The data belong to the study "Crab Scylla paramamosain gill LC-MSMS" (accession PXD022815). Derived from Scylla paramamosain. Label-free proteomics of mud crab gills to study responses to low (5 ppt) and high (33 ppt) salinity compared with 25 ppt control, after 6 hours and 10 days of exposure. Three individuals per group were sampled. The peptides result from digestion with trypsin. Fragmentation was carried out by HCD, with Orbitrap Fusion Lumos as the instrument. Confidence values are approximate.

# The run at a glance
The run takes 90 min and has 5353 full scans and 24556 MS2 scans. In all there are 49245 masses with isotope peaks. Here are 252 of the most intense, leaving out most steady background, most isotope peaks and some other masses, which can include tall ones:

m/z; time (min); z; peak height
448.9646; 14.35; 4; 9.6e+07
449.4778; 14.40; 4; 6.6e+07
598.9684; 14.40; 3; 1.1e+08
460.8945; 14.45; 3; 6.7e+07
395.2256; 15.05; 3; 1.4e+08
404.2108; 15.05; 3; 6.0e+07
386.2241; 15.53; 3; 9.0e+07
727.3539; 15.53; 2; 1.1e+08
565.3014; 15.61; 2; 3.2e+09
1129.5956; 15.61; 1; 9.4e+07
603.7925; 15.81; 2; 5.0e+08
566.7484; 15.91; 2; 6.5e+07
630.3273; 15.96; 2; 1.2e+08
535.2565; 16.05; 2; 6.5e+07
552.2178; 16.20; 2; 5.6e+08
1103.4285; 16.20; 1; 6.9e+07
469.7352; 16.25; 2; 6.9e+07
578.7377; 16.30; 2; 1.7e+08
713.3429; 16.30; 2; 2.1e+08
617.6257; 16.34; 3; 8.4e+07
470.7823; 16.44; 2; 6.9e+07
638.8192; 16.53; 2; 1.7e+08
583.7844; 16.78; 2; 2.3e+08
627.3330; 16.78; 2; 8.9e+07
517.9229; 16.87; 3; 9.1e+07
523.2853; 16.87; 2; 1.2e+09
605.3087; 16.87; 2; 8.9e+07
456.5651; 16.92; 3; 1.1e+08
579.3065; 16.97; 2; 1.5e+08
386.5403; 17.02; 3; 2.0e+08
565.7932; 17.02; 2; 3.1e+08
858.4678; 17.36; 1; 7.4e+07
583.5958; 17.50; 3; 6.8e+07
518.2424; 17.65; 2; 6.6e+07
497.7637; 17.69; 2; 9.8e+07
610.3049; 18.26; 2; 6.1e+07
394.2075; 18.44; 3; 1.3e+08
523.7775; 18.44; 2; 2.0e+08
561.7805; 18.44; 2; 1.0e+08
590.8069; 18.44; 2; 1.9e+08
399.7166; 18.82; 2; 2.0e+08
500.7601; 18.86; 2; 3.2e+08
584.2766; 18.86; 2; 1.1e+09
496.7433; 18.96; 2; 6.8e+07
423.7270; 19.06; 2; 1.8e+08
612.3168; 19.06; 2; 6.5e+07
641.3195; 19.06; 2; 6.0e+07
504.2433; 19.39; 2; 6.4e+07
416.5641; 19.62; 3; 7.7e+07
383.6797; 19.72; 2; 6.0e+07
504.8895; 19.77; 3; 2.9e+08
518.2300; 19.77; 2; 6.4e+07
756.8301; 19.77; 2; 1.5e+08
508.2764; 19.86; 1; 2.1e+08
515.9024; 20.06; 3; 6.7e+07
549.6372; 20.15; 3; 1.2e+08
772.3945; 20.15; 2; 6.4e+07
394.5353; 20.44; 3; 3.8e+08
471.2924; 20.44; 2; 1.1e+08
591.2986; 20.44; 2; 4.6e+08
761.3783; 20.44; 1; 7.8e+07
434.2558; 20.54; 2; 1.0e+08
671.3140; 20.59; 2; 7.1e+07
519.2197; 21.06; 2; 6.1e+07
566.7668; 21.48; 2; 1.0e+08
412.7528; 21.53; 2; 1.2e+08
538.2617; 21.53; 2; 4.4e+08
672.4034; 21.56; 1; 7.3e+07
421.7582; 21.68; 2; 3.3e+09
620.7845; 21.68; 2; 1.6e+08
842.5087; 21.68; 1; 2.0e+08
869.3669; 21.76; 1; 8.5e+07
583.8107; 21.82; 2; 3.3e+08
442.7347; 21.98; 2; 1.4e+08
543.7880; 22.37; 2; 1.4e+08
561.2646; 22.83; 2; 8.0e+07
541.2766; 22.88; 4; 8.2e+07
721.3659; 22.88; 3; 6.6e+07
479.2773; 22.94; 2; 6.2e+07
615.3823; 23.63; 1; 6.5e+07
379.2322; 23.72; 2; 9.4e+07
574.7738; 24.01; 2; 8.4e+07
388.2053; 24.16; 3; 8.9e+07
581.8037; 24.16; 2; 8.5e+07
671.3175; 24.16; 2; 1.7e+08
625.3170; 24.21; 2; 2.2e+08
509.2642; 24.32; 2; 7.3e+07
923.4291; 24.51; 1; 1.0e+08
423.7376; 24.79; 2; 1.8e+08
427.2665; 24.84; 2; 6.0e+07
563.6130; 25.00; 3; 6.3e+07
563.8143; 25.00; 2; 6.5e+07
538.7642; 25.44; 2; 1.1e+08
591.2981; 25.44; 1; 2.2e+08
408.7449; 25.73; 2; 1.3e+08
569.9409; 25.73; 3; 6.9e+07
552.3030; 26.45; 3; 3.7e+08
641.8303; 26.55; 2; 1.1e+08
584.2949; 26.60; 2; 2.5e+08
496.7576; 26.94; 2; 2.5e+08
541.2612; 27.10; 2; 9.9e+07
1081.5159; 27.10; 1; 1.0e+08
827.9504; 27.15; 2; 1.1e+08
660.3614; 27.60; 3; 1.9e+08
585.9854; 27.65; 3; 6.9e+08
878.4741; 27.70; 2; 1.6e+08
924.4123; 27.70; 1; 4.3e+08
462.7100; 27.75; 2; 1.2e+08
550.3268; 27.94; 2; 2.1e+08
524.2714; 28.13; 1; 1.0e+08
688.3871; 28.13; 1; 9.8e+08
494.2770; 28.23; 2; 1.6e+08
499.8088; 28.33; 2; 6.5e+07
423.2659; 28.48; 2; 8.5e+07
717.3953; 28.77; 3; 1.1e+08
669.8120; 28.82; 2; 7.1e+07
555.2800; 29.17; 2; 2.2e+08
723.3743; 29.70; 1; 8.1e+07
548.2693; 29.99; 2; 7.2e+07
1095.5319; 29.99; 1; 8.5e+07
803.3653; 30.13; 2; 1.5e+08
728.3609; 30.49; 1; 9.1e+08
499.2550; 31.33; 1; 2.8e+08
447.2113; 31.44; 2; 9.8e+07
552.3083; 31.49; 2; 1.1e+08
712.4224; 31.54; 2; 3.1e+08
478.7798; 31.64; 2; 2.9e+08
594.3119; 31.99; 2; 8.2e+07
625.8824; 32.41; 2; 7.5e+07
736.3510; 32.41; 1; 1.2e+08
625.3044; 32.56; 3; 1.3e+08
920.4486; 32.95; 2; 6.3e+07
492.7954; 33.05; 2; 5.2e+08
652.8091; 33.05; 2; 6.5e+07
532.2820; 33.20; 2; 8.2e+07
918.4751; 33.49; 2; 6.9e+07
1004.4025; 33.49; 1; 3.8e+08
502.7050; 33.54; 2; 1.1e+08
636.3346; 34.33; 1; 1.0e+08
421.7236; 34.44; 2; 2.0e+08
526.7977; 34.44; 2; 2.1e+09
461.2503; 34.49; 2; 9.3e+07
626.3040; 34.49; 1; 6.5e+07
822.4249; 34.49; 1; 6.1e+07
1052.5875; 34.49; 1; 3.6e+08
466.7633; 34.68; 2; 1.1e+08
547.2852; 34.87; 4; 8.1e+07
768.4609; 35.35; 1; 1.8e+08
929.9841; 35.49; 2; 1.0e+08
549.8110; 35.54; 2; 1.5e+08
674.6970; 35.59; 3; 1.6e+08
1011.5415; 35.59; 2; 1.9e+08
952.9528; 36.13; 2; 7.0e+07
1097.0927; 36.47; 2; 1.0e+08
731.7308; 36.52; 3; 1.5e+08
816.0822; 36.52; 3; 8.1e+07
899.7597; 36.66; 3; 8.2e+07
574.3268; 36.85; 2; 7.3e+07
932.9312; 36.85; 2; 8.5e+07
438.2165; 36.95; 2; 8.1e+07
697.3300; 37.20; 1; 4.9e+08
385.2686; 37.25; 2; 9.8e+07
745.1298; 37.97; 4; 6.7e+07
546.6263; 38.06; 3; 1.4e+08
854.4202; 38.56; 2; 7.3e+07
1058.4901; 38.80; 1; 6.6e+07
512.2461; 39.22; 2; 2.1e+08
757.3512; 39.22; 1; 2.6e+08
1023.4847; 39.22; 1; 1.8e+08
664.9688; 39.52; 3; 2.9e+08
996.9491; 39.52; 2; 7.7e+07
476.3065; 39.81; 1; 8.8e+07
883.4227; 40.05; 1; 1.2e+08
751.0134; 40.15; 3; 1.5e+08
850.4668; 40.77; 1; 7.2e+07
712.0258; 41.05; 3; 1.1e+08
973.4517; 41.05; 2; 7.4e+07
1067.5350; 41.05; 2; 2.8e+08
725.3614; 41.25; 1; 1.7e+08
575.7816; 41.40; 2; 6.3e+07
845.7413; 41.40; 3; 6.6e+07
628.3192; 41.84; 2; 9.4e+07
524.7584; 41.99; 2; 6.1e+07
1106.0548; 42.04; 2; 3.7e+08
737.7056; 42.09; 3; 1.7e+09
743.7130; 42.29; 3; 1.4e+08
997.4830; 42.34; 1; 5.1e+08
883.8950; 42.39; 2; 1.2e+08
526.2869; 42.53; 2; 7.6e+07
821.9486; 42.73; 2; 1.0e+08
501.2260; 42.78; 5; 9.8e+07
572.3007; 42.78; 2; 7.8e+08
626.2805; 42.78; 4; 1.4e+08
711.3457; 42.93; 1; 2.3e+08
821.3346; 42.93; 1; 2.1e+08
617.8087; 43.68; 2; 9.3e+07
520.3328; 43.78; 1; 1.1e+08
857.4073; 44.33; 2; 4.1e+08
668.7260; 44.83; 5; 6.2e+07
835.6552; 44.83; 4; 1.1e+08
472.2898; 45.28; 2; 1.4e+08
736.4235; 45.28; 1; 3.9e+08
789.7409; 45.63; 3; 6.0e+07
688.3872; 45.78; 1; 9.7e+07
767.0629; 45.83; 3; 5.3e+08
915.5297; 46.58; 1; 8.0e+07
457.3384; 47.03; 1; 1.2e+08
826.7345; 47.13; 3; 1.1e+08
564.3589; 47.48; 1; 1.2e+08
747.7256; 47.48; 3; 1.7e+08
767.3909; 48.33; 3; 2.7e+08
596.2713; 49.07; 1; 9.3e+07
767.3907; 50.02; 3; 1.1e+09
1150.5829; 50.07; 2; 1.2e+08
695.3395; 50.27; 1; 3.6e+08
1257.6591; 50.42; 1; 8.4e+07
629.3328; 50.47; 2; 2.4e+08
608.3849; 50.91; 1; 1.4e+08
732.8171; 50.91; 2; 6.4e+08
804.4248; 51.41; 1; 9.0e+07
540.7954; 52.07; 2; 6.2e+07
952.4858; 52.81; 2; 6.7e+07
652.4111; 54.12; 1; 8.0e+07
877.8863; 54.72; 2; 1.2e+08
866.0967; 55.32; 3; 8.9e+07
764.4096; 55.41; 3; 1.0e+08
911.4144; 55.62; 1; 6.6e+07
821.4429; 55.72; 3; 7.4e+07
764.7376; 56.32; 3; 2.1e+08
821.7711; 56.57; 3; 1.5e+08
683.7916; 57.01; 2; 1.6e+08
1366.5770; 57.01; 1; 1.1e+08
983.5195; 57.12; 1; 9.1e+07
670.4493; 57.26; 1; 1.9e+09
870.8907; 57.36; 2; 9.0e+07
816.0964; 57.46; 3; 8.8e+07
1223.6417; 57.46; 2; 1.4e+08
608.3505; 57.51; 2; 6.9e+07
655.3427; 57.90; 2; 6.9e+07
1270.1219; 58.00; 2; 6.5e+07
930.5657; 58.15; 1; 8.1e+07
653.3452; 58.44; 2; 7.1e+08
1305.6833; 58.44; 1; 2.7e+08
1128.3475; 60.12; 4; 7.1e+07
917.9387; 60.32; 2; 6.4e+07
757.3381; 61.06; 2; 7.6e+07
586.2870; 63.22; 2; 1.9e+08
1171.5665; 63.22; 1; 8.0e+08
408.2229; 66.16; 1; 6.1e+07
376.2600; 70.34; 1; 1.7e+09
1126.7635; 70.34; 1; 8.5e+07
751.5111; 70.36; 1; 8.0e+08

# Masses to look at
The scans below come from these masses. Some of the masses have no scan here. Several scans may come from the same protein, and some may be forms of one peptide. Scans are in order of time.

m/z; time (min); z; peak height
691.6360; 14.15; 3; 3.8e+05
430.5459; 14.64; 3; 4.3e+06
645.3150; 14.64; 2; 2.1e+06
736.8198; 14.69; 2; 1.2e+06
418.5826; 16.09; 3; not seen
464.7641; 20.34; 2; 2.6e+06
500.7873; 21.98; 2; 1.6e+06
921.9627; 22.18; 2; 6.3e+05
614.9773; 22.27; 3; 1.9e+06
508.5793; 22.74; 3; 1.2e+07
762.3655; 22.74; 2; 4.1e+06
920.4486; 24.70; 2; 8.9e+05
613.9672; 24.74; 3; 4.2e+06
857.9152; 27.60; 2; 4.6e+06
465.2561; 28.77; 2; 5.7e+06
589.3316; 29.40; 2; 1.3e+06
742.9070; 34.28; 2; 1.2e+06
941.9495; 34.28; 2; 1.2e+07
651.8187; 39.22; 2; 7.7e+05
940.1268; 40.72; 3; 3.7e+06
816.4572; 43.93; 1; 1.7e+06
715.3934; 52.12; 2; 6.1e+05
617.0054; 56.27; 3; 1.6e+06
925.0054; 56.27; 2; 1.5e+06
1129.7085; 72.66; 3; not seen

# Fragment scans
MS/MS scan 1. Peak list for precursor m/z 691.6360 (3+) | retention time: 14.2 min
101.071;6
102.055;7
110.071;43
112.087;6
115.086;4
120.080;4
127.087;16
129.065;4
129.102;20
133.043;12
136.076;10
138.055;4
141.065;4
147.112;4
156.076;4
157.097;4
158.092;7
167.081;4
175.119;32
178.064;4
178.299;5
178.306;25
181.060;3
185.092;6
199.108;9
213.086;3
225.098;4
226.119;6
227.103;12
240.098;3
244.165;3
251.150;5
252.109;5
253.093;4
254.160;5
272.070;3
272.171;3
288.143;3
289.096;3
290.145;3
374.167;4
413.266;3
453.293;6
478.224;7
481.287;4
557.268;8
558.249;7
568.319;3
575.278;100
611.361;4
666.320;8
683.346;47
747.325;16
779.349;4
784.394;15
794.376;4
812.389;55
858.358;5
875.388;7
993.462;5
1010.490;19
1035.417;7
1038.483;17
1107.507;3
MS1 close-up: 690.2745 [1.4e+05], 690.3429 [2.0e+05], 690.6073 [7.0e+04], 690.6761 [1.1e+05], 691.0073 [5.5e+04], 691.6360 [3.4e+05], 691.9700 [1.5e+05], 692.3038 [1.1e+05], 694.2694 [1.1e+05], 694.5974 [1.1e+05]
Sequence: RPQVSDEPEC(cam)QGDPSTDR
Probability: 0.99
Source protein: Uncharacterized protein (O3P69_014824, A0AAW0TY24)
Annotated peaks:
  101.071 imm(Q)
  102.055 imm(E)
  112.087 imm(R-NH3)
  133.043 imm(C(cam))
  157.097 internal PS-CO
  158.092 y1-NH3
  167.081 internal PS-H2O
  175.119 y1
  185.092 internal PS
  199.108 internal EP-CO
  213.086 internal DP
  226.119 internal PQ
  227.103 internal EP
  254.160 b2
  288.143 y5²⁺
  289.096 internal C(cam)Q
  290.145 y2
  374.167 y7²⁺
  453.293 a4
  478.224 y4
  481.287 b4
  557.268 y5-H2O
  558.249 y5-NH3
  568.319 b5
  575.278 y5
  666.320 b6-NH3
  683.346 b6
  747.325 y7
  784.394 a7
  794.376 b7-H2O
  812.389 b7
  858.358 y8-NH3
  875.388 y8
  1010.490 a9
  1035.417 y9
  1038.483 b9

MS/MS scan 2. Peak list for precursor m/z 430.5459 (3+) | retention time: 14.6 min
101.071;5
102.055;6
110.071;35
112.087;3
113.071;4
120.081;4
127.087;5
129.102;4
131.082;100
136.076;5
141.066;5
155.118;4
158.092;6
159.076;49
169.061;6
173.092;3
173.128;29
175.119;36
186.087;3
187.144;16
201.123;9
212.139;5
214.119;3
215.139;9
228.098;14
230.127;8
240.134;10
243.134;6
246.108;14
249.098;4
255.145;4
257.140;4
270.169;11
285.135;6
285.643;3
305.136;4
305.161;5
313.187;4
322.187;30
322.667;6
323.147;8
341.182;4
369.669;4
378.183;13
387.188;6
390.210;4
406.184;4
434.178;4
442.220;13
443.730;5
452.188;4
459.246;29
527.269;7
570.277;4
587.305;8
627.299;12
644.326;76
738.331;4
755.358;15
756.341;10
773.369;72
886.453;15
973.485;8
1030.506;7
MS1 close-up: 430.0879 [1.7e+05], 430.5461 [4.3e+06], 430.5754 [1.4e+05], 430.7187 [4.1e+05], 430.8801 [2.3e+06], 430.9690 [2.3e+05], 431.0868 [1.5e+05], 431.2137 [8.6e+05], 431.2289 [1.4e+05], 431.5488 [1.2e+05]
Sequence: SATGSLEGQHFR
Probability: 0.99
Source protein: Cathepsin L (O3P69_002288, A0AAW0V7J4)
Annotated peaks:
  101.071 imm(Q)
  102.055 imm(E)
  110.071 imm(H)
  112.087 imm(R-NH3)
  120.081 imm(F)
  131.082 a2
  141.066 b2-H2O
  158.092 y1-NH3
  159.076 b2
  173.092 internal AT
  173.128 internal SL-CO
  175.119 y1
  186.087 internal GQ
  201.123 internal SL
  215.139 internal LE-CO
  228.098 internal TGS-H2O
  230.127 y3²⁺
  243.134 internal LE
  246.108 internal TGS
  257.140 internal HF-CO
  285.135 internal HF
  285.643 y4-NH3²⁺
  305.161 y2-NH3
  322.187 y2
  322.667 y5²⁺
  323.147 internal GQH
  378.183 y6-H2O²⁺
  387.188 y6²⁺
  442.220 y3-NH3
  443.730 y7²⁺
  452.188 internal EGQH
  459.246 y3
  570.277 y4-NH3
  587.305 y4
  627.299 y5-NH3
  644.326 y5
  755.358 y6-H2O
  756.341 y6-NH3
  773.369 y6
  886.453 y7
  973.485 y8
  1030.506 y9

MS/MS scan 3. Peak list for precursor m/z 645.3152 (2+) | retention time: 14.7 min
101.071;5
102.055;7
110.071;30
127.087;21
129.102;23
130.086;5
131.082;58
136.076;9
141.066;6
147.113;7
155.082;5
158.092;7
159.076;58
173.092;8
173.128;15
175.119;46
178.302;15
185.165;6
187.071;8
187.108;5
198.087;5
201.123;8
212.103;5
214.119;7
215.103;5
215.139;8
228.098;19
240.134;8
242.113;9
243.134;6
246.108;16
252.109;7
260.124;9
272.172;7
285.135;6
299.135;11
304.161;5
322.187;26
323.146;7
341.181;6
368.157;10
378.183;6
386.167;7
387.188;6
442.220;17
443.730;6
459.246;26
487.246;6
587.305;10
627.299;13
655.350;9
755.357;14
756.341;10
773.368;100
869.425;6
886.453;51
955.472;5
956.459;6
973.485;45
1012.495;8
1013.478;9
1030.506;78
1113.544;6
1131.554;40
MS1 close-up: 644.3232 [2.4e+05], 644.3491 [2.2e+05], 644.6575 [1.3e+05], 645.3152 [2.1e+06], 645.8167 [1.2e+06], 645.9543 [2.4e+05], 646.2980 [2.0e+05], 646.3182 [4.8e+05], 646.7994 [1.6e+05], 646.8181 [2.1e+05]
The same neutral mass as scan 2, at another charge and at about the same time. Recurring here: that scan's y3, y4, y6, y6²⁺, y7, y7²⁺, y8 and y9.
Sequence: SATGSLEGQHFR
Probability: 0.99
Source protein: Cathepsin L (O3P69_002288, A0AAW0V7J4)
Annotated peaks:
  101.071 imm(Q)
  102.055 imm(E)
  110.071 imm(H)
  131.082 a2
  141.066 b2-H2O
  155.082 internal AT-H2O
  158.092 y1-NH3
  159.076 b2
  173.092 internal AT
  173.128 internal SL-CO
  175.119 y1
  187.071 internal EG
  201.123 internal SL
  215.139 internal LE-CO
  228.098 internal TGS-H2O
  242.113 b3-H2O
  243.134 internal LE
  246.108 internal TGS
  260.124 b3
  285.135 internal HF
  299.135 b4-H2O
  322.187 y2
  323.146 internal GQH
  378.183 y6-H2O²⁺
  386.167 b5-H2O
  387.188 y6²⁺
  442.220 y3-NH3
  443.730 y7²⁺
  459.246 y3
  487.246 y8²⁺
  587.305 y4
  627.299 y5-NH3
  755.357 y6-H2O
  756.341 y6-NH3
  773.368 y6
  869.425 y7-NH3
  886.453 y7
  955.472 y8-H2O
  956.459 y8-NH3
  973.485 y8
  1012.495 y9-H2O
  1013.478 y9-NH3
  1030.506 y9
  1113.544 y10-H2O
  1131.554 y10

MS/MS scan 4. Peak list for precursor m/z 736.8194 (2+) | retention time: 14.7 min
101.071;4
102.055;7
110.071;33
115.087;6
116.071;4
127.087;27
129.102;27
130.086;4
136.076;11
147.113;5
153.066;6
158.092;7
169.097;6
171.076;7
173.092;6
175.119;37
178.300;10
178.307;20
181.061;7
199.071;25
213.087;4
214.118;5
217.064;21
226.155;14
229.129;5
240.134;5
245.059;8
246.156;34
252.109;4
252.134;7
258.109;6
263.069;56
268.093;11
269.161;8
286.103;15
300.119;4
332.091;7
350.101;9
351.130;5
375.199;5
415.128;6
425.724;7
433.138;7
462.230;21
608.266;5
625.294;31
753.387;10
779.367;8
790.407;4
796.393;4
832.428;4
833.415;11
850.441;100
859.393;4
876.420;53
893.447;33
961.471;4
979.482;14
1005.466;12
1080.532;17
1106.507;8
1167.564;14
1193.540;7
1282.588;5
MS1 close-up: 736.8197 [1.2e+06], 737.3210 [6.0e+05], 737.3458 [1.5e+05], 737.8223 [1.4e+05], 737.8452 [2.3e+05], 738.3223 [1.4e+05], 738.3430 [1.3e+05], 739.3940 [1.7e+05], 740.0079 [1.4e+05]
Sequence: none found

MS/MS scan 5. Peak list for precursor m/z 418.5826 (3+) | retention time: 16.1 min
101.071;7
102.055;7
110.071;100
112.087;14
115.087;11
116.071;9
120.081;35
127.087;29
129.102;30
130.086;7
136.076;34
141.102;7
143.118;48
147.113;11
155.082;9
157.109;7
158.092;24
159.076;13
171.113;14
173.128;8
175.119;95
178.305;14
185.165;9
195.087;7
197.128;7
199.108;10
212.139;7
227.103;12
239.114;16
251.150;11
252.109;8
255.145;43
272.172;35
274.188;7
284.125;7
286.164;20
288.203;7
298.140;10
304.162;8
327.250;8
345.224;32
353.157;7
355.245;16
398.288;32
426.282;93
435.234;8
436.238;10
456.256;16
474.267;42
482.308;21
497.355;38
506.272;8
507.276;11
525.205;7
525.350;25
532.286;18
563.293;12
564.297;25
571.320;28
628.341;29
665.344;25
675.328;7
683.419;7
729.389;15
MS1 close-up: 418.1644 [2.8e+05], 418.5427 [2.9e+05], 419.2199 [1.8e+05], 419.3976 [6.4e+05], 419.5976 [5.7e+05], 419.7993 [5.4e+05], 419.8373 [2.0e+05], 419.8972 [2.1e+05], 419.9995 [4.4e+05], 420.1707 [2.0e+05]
Sequence: RVVAVTGPEAVR
Probability: 0.99
Source protein: Alanine--tRNA ligase (O3P69_010690, A0AAW0TF76)
Annotated peaks:
  102.055 imm(E)
  112.087 imm(R-NH3)
  120.081 b2-NH3²⁺
  157.109 y1-H2O
  158.092 y1-NH3
  175.119 y1
  274.188 y2
  284.125 internal GPE
  286.164 y5²⁺
  298.140 internal PEA
  327.250 a3
  345.224 y3
  355.245 b3
  398.288 a4
  426.282 b4
  456.256 y4-H2O
  474.267 y4
  497.355 a5
  525.350 b5
  571.320 y5
  628.341 y6
  683.419 b7
  729.389 y7

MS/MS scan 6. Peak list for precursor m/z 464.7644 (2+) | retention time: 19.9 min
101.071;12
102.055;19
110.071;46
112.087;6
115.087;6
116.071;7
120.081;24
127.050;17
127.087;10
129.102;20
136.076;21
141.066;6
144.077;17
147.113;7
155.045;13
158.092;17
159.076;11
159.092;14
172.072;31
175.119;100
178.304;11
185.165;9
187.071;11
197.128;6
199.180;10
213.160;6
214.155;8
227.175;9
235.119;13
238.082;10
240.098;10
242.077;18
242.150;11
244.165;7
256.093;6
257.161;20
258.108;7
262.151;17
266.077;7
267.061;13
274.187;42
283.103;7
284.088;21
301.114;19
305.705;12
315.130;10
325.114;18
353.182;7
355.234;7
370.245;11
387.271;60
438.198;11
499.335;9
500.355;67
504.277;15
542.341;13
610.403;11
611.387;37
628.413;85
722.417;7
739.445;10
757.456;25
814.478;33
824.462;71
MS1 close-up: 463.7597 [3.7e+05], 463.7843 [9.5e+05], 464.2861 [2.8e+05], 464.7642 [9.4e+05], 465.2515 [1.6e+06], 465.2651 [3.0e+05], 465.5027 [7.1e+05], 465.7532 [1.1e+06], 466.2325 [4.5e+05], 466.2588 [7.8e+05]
Sequence: NGEQLLVR
Probability: 0.99
Source protein: EGF-like domain-containing protein (O3P69_018879, A0AAW0SV96)
Annotated peaks:
  101.071 imm(Q)
  102.055 imm(E)
  112.087 imm(R-NH3)
  144.077 a2
  155.045 b2-NH3
  158.092 y1-NH3
  159.076 internal GE-CO
  172.072 b2
  175.119 y1
  185.165 internal LV-CO
  187.071 internal GE
  199.180 internal LL-CO
  213.160 internal LV
  214.155 internal QL-CO
  227.175 internal LL
  240.098 internal EQ-H2O
  242.150 internal QL
  257.161 y2-NH3
  258.108 internal EQ
  274.187 y2
  283.103 b3-H2O
  284.088 b3-NH3
  301.114 b3
  315.130 internal GEQ
  355.234 internal QLL
  370.245 y3-NH3
  387.271 y3
  500.355 y4
  611.387 y5-NH3
  628.413 y5
  739.445 y6-H2O
  757.456 y6
  814.478 y7

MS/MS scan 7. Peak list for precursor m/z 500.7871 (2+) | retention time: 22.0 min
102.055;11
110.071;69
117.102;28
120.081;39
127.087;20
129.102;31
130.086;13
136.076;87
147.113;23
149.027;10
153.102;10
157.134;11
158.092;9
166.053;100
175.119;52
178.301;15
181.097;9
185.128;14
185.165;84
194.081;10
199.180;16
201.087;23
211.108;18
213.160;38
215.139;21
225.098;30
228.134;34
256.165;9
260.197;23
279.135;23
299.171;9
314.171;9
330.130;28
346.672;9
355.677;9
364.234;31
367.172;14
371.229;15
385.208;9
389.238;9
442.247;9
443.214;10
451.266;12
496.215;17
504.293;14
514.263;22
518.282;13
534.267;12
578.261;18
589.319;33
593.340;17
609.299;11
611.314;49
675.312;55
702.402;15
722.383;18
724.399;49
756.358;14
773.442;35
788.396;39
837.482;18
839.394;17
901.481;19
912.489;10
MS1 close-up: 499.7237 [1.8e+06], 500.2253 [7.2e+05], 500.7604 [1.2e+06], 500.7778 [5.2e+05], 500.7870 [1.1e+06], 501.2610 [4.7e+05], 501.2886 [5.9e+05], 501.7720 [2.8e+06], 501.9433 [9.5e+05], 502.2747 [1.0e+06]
Sequence: VQAIAEELK
Probability: 0.99
Source protein: Dehydrogenase/reductase SDR family member 11 (O3P69_002112, A0AAW0V593)
Annotated peaks:
  102.055 imm(E)
  129.102 y1-H2O
  130.086 y1-NH3
  147.113 y1
  211.108 b2-NH3
  228.134 b2
  260.197 y2
  299.171 b3
  371.229 y3-H2O
  389.238 y3
  442.247 y8-H2O²⁺
  518.282 y4
  589.319 y5
  702.402 y6
  773.442 y7

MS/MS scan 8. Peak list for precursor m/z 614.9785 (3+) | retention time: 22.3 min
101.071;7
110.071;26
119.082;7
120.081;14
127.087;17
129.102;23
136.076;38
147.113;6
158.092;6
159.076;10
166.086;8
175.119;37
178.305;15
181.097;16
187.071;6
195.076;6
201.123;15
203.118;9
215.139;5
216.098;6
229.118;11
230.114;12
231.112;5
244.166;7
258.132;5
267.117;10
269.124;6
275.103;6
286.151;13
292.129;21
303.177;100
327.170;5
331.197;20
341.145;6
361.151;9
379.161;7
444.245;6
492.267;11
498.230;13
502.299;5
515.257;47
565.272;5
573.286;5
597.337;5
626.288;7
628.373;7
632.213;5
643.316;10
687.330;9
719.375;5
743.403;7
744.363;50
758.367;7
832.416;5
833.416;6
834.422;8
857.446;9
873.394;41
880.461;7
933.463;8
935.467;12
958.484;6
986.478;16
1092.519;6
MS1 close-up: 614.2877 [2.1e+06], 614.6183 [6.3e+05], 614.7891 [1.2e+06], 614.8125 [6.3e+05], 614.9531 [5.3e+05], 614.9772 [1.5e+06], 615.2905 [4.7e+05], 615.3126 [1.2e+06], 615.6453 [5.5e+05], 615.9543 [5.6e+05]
Sequence: KLSDENADLITQPDQR
Probability: 0.99
Source protein: Tr-type G domain-containing protein (O3P69_015347, A0AAW0T569)
Annotated peaks:
  101.071 imm(Q)
  158.092 y1-NH3
  159.076 internal AD-CO
  175.119 y1
  187.071 internal AD
  201.123 internal LS
  215.139 internal IT
  229.118 internal DL
  230.114 internal TQ
  258.132 y4²⁺
  286.151 y2-NH3
  303.177 y2
  341.145 internal QPD
  444.245 b4
  498.230 y4-NH3
  515.257 y4
  573.286 b5
  626.288 y5-NH3
  643.316 y5
  687.330 b6
  744.363 y6
  758.367 b7
  857.446 y7
  873.394 b8
  958.484 a9
  986.478 b9

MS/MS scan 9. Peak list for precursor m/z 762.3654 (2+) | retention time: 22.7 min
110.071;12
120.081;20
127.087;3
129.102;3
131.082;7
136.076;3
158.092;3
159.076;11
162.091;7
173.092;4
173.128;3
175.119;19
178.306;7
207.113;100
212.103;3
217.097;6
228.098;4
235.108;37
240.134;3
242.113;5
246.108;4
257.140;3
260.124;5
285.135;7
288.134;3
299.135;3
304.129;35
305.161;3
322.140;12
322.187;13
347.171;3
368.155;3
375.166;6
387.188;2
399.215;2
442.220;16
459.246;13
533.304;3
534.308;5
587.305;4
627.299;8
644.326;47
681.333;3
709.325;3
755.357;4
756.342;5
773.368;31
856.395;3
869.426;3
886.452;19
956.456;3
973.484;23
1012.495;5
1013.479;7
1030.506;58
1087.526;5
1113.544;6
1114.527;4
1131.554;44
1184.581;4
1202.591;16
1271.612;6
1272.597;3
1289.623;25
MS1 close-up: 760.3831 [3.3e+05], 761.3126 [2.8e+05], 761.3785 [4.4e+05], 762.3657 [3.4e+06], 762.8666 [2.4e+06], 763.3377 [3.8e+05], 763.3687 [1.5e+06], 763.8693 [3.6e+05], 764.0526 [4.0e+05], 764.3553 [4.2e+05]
Against scan 2, this peptide measures about 234.10 Da heavier. The peaks in common include that scan's y2, y3, y4, y5, y6, y7, y8 and y9.
Sequence: SFSATGSLEGQHFR
Probability: 0.99
Source protein: Cathepsin L (O3P69_002288, A0AAW0V7J4)
Annotated peaks:
  110.071 imm(H)
  120.081 imm(F)
  131.082 internal SA-CO
  158.092 y1-NH3
  159.076 internal SA
  173.092 internal AT
  175.119 y1
  207.113 a2
  217.097 b2-H2O
  228.098 internal TGS-H2O
  235.108 b2
  242.113 internal SAT-H2O
  246.108 internal TGS
  257.140 internal HF-CO
  260.124 internal SAT
  285.135 internal HF
  304.129 b3-H2O
  305.161 y2-NH3
  322.140 b3
  322.187 y2
  375.166 b4-H2O
  387.188 internal GSLE
  442.220 y3-NH3
  459.246 y3
  587.305 y4
  627.299 y5-NH3
  644.326 y5
  755.357 y6-H2O
  756.342 y6-NH3
  773.368 y6
  869.426 y7-NH3
  886.452 y7
  956.456 y8-NH3
  973.484 y8
  1012.495 y9-H2O
  1013.479 y9-NH3
  1030.506 y9
  1113.544 y10-H2O
  1114.527 y10-NH3
  1131.554 y10
  1184.581 y11-H2O
  1202.591 y11
  1271.612 y12-H2O
  1272.597 y12-NH3
  1289.623 y12

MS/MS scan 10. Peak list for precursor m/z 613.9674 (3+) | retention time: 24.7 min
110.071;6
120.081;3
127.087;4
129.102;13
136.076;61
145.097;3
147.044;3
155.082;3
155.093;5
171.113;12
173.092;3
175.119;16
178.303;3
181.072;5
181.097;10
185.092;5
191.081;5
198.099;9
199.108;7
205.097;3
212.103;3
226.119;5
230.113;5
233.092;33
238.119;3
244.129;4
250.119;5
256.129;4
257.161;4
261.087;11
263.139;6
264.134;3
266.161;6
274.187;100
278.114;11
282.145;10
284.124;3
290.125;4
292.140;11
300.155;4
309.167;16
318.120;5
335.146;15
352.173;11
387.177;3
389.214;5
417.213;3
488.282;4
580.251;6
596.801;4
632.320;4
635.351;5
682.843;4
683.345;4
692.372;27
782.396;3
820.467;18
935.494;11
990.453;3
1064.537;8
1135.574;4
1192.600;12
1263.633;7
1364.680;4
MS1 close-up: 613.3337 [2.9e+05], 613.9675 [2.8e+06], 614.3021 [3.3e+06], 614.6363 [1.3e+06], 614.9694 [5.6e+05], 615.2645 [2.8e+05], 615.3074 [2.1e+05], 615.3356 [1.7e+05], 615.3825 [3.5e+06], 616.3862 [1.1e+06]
Sequence: YNPTTAGAEDKGFVDVR
Probability: 0.99
Source protein: Cathepsin L (O3P69_002288, A0AAW0V7J4)
Annotated peaks:
  120.081 imm(F)
  136.076 imm(Y)
  145.097 internal TA-CO
  155.082 internal TA-H2O
  171.113 internal PT-CO
  173.092 internal TA
  175.119 y1
  181.097 internal PT-H2O
  199.108 internal PT
  205.097 internal GF
  212.103 internal NP
  230.113 internal TAG
  244.129 internal DK
  250.119 a2
  257.161 y2-NH3
  261.087 b2-NH3
  274.187 y2
  278.114 b2
  282.145 internal PTT-H2O
  300.155 internal PTT
  389.214 y3
  488.282 y4
  596.801 y11²⁺
  632.320 y12²⁺
  635.351 y5
  682.843 y13²⁺
  683.345 y13²⁺ isotope
  692.372 y6
  820.467 y7
  935.494 y8
  1064.537 y9
  1135.574 y10
  1192.600 y11
  1263.633 y12
  1364.680 y13

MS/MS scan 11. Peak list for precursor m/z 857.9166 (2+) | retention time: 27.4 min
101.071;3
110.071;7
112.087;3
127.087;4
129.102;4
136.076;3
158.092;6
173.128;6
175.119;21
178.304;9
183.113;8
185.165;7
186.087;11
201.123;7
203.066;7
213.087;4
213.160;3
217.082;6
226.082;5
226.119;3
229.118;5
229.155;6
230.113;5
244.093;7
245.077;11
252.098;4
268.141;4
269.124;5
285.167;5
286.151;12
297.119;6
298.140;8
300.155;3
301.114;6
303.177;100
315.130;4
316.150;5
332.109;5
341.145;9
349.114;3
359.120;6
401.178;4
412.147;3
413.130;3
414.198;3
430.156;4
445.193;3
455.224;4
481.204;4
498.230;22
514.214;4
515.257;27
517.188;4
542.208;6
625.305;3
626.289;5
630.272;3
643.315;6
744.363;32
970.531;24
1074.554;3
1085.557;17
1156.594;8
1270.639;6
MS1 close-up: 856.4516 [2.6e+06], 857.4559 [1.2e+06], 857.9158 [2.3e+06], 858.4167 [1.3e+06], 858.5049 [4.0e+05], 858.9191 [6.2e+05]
Relative to scan 8, this peptide measures about 128.10 Da lighter. Shared peaks include scan 8's y1, y2, y4, y5 and y6. Shifted by that mass: scan 8's b4 to 316.150 (b3 here), b5 to 445.193 (b4 here), b7 to 630.272 (b6 here).
Sequence: LSDENADLITQPDQR
Probability: 0.99
Source protein: Tr-type G domain-containing protein (O3P69_015347, A0AAW0T569)
Annotated peaks:
  101.071 imm(Q)
  112.087 imm(R-NH3)
  158.092 y1-NH3
  173.128 a2
  175.119 y1
  183.113 b2-H2O
  186.087 internal NA
  201.123 b2
  203.066 internal SD
  213.087 internal PD
  217.082 internal DE-CO
  226.082 internal EN-H2O
  226.119 internal QP
  229.118 internal DL
  230.113 internal TQ
  244.093 internal EN
  245.077 internal DE
  285.167 y2-H2O
  286.151 y2-NH3
  297.119 internal ENA-H2O
  298.140 b3-H2O
  300.155 internal ADL
  301.114 internal NAD
  303.177 y2
  315.130 internal ENA
  316.150 b3
  332.109 internal SDE
  341.145 internal QPD
  359.120 internal DEN
  401.178 y3-NH3
  414.198 internal NADL
  430.156 internal DENA
  445.193 b4
  498.230 y4-NH3
  515.257 y4
  542.208 b5-NH3
  625.305 y5-H2O
  626.289 y5-NH3
  630.272 b6
  643.315 y5
  744.363 y6
  970.531 y8
  1085.557 y9
  1156.594 y10
  1270.639 y11

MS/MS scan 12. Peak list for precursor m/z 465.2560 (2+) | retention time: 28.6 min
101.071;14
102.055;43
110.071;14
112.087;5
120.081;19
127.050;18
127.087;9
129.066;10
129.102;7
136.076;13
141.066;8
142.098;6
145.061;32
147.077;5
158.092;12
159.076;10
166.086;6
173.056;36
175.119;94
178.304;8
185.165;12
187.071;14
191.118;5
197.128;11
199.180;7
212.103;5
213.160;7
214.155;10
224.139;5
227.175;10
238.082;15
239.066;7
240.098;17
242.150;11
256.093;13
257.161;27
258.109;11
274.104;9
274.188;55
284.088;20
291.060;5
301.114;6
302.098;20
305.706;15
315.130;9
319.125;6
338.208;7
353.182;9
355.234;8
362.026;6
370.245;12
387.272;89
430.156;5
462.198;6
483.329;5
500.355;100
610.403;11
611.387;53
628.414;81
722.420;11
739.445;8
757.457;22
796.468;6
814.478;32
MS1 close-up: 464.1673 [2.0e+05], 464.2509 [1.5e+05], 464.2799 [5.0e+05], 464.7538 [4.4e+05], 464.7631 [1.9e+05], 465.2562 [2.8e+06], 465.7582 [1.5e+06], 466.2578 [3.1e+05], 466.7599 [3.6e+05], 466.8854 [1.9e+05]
Relative to scan 6, this peptide measures about 0.98 Da heavier. Recurring here: that scan's y1, y2, y3, y4, y5, y6 and y7. Shifted by that mass: scan 6's b2 to 173.056, b3 to 302.098.
Sequence: N(deam)GEQLLVR
Probability: 0.99
Source protein: EGF-like domain-containing protein (O3P69_018879, A0AAW0SV96)
Annotated peaks:
  101.071 imm(Q)
  102.055 imm(E)
  112.087 imm(R-NH3)
  145.061 a2
  158.092 y1-NH3
  159.076 internal GE-CO
  173.056 b2
  175.119 y1
  185.165 internal LV-CO
  187.071 internal GE
  199.180 internal LL-CO
  213.160 internal LV
  214.155 internal QL-CO
  227.175 internal LL
  240.098 internal EQ-H2O
  242.150 internal QL
  257.161 y2-NH3
  258.109 internal EQ
  274.104 a3
  274.188 y2
  284.088 b3-H2O
  302.098 b3
  315.130 internal GEQ
  355.234 internal QLL
  370.245 y3-NH3
  387.272 y3
  430.156 b4
  483.329 y4-NH3
  500.355 y4
  611.387 y5-NH3
  628.414 y5
  739.445 y6-H2O
  757.457 y6
  796.468 y7-H2O
  814.478 y7

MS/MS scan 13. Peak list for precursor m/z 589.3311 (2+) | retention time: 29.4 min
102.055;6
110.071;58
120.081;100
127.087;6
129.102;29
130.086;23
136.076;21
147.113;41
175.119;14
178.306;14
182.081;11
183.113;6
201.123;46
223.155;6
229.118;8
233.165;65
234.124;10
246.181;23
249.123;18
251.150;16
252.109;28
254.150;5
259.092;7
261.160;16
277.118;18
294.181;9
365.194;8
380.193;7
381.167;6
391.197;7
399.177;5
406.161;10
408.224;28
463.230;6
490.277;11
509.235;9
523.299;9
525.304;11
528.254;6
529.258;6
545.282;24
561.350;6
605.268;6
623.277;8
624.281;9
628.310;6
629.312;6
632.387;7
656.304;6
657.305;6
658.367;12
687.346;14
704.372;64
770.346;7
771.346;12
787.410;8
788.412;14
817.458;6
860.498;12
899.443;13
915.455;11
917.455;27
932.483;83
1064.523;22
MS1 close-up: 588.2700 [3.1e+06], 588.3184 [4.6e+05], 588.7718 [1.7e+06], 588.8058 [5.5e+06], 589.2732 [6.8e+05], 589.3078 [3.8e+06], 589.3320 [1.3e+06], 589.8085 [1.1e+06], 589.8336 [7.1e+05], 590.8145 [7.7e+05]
Sequence: RGYLVDIDVK
Probability: 0.99
Source protein: EGF-like domain-containing protein (O3P69_018879, A0AAW0SV96)
Annotated peaks:
  129.102 y1-H2O
  130.086 y1-NH3
  136.076 imm(Y)
  147.113 y1
  246.181 y2
  490.277 b4
  687.346 b6-NH3
  704.372 b6
  817.458 b7
  915.455 b8-NH3
  932.483 b8
Likely co-fragmented peptide: IFEELHNFK [z=2] - b2 261.160, y2 294.181, y3 408.224, y4 545.282, y5 658.367, y6 787.410

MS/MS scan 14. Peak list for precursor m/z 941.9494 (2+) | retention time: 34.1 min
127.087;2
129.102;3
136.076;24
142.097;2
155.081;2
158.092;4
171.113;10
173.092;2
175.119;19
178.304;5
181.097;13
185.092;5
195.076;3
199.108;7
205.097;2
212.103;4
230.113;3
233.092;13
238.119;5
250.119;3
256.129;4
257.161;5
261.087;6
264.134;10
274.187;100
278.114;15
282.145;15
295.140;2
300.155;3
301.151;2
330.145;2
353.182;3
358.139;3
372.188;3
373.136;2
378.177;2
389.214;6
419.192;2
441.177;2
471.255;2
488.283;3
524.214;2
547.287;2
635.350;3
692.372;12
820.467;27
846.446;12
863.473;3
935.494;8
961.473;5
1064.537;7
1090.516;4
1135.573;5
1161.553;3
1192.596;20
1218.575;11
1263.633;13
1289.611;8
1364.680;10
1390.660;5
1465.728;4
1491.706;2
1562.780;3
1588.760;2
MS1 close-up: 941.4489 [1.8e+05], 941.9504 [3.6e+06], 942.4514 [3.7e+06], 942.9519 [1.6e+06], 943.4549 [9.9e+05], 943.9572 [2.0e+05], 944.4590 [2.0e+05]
Sequence: unidentified

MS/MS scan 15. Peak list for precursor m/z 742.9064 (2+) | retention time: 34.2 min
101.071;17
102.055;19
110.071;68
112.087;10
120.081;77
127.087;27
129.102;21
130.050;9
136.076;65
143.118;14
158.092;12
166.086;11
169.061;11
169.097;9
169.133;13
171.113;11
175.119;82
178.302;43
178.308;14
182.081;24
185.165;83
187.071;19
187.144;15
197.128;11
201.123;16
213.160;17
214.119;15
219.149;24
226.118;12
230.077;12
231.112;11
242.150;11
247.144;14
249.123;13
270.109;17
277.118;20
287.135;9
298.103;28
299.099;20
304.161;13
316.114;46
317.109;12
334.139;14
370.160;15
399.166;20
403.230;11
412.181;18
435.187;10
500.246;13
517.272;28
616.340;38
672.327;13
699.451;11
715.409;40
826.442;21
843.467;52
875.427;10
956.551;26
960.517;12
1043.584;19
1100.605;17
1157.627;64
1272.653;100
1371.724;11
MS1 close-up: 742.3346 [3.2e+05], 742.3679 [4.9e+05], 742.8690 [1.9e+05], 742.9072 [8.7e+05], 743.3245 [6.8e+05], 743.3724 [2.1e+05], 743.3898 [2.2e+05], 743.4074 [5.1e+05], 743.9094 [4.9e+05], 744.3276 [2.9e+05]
Sequence: IVDGGSLQVVNVER
Probability: 0.99
Source protein: Papilin (O3P69_006372, A0AAW0U5C0)
Annotated peaks:
  101.071 imm(Q)
  102.055 imm(E)
  112.087 imm(R-NH3)
  158.092 y1-NH3
  175.119 y1
  185.165 a2
  201.123 internal SL
  213.160 b2
  214.119 internal VN
  230.077 internal DGG
  242.150 internal LQ
  287.135 y2-NH3
  304.161 y2
  317.109 internal DGGS
  403.230 y3
  500.246 y4-NH3
  517.272 y4
  616.340 y5
  715.409 y6
  826.442 y7-NH3
  843.467 y7
  956.551 y8
  1043.584 y9
  1100.605 y10
  1157.627 y11
  1272.653 y12
  1371.724 y13

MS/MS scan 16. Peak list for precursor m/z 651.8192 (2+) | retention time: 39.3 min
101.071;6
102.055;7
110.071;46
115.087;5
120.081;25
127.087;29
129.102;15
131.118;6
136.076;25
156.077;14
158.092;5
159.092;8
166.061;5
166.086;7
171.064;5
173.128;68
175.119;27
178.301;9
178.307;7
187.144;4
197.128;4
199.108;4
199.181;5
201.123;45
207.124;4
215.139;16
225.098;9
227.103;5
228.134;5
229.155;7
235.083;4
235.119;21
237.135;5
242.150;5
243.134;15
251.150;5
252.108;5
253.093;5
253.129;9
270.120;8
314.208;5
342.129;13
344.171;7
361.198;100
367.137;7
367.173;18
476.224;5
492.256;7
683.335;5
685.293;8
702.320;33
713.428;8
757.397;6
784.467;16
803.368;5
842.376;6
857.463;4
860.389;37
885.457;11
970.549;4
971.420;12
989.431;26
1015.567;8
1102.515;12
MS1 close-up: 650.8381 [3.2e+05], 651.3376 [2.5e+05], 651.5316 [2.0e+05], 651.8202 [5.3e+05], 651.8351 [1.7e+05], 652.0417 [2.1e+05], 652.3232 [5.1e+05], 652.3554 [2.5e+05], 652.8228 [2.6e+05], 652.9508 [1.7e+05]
Sequence: SLLEGTPEDWR
Probability: 0.99
Source protein: Dehydrogenase/reductase SDR family member 11 (O3P69_002112, A0AAW0V593)
Annotated peaks:
  102.055 imm(E)
  158.092 y1-NH3
  159.092 imm(W)
  173.128 a2
  175.119 y1
  199.108 internal TP
  201.123 b2
  215.139 internal LE-CO
  227.103 internal PE
  243.134 internal LE
  314.208 b3
  342.129 internal PED
  344.171 y2-NH3
  361.198 y2
  476.224 y3
  685.293 y5-NH3
  702.320 y5
  803.368 y6
  842.376 y7-H2O
  860.389 y7
  971.420 y8-H2O
  989.431 y8
  1102.515 y9

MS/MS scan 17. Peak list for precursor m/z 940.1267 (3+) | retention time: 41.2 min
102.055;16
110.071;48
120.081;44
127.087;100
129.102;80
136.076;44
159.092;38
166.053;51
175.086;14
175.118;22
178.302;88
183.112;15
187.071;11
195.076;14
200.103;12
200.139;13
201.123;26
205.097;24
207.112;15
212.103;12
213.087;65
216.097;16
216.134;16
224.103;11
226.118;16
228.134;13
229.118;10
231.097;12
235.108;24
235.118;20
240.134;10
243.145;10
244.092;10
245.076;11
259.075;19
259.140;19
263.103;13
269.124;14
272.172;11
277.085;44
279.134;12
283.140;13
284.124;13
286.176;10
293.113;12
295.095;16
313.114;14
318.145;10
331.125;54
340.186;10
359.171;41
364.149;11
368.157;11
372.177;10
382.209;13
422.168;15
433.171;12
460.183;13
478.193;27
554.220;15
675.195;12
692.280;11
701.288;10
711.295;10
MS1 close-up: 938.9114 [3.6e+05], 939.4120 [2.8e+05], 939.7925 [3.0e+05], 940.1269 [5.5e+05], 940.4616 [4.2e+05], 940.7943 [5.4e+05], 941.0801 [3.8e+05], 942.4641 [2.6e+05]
Sequence: unidentified

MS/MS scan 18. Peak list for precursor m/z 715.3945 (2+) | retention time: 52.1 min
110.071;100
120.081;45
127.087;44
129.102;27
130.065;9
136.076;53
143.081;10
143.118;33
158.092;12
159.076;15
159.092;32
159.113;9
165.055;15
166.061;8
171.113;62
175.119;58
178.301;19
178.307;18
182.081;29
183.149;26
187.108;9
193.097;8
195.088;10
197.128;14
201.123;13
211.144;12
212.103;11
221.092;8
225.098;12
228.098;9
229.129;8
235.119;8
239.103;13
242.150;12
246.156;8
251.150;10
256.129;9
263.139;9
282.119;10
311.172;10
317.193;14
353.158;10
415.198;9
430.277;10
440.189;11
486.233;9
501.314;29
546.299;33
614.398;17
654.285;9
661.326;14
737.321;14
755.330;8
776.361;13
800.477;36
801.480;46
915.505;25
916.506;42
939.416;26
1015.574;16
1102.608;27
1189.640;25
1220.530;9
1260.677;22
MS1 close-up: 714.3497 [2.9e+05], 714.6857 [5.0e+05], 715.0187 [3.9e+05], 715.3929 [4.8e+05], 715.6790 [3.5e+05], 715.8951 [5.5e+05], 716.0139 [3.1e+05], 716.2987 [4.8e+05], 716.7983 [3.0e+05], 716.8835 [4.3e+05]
Sequence: VAASSVDWLAIAAR
Probability: 0.99
Source protein: ATP synthase subunit d, mitochondrial (O3P69_016705, A0AAW0SXV8)
Annotated peaks:
  143.118 a2
  158.092 y1-NH3
  159.092 imm(W)
  171.113 b2
  175.119 y1
  229.129 y2-NH3
  242.150 b3
  246.156 y2
  311.172 b4-H2O
  317.193 y3
  415.198 internal DWL
  430.277 y4
  486.233 internal DWLA
  501.314 y5
  614.398 y6
  800.477 y7
  915.505 y8

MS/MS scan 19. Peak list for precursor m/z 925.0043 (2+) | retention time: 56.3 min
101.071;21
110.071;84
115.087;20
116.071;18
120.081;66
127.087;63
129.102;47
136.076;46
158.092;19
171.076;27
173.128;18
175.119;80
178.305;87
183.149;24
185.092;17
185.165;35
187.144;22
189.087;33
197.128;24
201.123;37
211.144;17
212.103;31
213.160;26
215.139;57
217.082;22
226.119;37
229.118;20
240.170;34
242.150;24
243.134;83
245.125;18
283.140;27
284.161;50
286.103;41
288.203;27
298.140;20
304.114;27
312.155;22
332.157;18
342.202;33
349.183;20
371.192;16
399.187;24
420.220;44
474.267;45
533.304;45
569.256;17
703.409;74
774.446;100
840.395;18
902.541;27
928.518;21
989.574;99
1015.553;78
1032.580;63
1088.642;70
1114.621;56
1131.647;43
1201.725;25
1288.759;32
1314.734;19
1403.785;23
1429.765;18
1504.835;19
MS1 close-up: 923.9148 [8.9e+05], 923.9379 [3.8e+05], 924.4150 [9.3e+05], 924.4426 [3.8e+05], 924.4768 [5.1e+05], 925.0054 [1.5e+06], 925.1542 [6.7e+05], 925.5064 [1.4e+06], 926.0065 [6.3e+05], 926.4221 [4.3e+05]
Sequence: no reliable match

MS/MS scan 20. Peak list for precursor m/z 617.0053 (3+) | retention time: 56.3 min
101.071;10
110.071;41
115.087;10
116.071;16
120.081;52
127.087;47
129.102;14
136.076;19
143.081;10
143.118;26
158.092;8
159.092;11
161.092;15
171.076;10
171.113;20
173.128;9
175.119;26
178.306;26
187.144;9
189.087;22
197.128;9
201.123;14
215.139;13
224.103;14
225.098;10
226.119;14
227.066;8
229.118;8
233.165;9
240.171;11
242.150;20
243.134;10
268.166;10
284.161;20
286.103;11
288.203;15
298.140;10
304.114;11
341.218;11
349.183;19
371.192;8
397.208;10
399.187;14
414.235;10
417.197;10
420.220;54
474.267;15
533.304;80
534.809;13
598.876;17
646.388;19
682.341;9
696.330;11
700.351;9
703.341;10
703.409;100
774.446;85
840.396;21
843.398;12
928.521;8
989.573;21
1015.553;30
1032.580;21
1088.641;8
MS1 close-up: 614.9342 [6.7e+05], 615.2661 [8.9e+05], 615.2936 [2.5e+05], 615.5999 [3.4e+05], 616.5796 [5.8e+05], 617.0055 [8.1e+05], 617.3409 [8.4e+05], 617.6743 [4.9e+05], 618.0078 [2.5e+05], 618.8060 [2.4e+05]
Sequence: STLTDSLVSK(carb)AGIIASSR
Probability: 0.90
Source protein: Tr-type G domain-containing protein (O3P69_015347, A0AAW0T569)
Annotated peaks:
  143.118 internal GI-CO
  158.092 y1-NH3
  161.092 a2
  171.076 b2-H2O
  171.113 internal GI
  173.128 internal SL-CO
  175.119 y1
  187.144 internal TL-CO
  189.087 b2
  197.128 internal TL-H2O
  201.123 internal SL
  215.139 internal TL
  242.150 internal AGI
  284.161 b3-H2O
  286.103 internal TDS-H2O
  304.114 internal TDS
  349.183 y3
  417.197 internal LTDS
  420.220 y4
  533.304 y5
  646.388 y6
  700.351 b7-H2O
  703.409 y7
  774.446 y8
  928.521 y9-NH3
  1015.553 y10-NH3
  1032.580 y10

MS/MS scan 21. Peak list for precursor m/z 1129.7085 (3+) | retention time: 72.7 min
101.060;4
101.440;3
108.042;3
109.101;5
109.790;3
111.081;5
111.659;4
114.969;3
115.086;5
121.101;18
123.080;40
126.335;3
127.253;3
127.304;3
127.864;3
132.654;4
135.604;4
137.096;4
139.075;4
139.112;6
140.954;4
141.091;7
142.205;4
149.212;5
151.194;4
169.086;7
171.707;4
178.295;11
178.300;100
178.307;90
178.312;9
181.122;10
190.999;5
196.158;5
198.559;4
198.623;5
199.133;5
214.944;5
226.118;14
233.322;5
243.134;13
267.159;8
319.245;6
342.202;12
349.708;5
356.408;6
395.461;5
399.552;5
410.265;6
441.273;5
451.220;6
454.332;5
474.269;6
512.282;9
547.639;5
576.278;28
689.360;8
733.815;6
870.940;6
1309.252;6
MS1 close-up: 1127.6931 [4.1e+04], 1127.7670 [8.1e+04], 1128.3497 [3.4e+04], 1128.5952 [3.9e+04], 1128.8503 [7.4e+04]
Sequence: unknown

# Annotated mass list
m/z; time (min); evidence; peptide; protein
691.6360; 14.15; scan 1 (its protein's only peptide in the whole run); RPQVSDEPEC(cam)QGDPSTDR; Uncharacterized protein (A0AAW0TY24) (rests on one peptide)
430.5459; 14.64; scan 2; SATGSLEGQHFR; Cathepsin L (A0AAW0V7J4)
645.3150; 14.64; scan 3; SATGSLEGQHFR; Cathepsin L (A0AAW0V7J4)
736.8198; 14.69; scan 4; unlabelled; -
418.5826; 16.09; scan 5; RVVAVTGPEAVR; Alanine--tRNA ligase (A0AAW0TF76)
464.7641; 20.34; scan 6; NGEQLLVR; EGF-like domain-containing protein (A0AAW0SV96)
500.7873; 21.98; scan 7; VQAIAEELK; Dehydrogenase/reductase SDR family member 11 (A0AAW0V593)
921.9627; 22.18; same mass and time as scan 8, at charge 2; KLSDENADLITQPDQR; Tr-type G domain-containing protein (A0AAW0T569)
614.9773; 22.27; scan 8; KLSDENADLITQPDQR; Tr-type G domain-containing protein (A0AAW0T569)
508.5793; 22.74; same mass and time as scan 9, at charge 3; SFSATGSLEGQHFR; Cathepsin L (A0AAW0V7J4)
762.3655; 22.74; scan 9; SFSATGSLEGQHFR; Cathepsin L (A0AAW0V7J4)
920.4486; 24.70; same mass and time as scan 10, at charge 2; YNPTTAGAEDKGFVDVR; Cathepsin L (A0AAW0V7J4)
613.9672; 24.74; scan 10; YNPTTAGAEDKGFVDVR; Cathepsin L (A0AAW0V7J4)
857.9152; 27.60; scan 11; LSDENADLITQPDQR; Tr-type G domain-containing protein (A0AAW0T569)
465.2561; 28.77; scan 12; N(deam)GEQLLVR; EGF-like domain-containing protein (A0AAW0SV96)
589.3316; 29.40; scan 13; RGYLVDIDVK; EGF-like domain-containing protein (A0AAW0SV96)
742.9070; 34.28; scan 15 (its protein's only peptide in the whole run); IVDGGSLQVVNVER; Papilin (A0AAW0U5C0) (rests on one peptide)
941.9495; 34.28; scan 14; unlabelled; -
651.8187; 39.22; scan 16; SLLEGTPEDWR; Dehydrogenase/reductase SDR family member 11 (A0AAW0V593)
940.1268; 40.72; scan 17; unlabelled; -
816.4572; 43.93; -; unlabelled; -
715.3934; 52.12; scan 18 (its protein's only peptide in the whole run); VAASSVDWLAIAAR; ATP synthase subunit d, mitochondrial (A0AAW0SXV8) (rests on one peptide)
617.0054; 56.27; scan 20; STLTDSLVSK(carb)AGIIASSR; Tr-type G domain-containing protein (A0AAW0T569)
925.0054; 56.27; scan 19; unlabelled; -
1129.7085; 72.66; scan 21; unlabelled; -

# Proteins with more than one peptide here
- Scans 2, 3, 9 and 10: 3 peptides of Cathepsin L (O3P69_002288, A0AAW0V7J4). These scans cover residues 157-170 and 230-246 of its 348 residues.
- Scans 6, 12 and 13: 2 peptides of EGF-like domain-containing protein (O3P69_018879, A0AAW0SV96). These scans cover residues 186-193 and 309-318 of its 346 residues.
- Scans 7 and 16: 2 peptides of Dehydrogenase/reductase SDR family member 11 (O3P69_002112, A0AAW0V593). These scans cover residues 43-51 and 98-108 of its 251 residues.
- Scans 8, 11 and 20: 3 peptides of Tr-type G domain-containing protein (O3P69_015347, A0AAW0T569). These scans cover residues 33-50 and 80-95 of its 846 residues.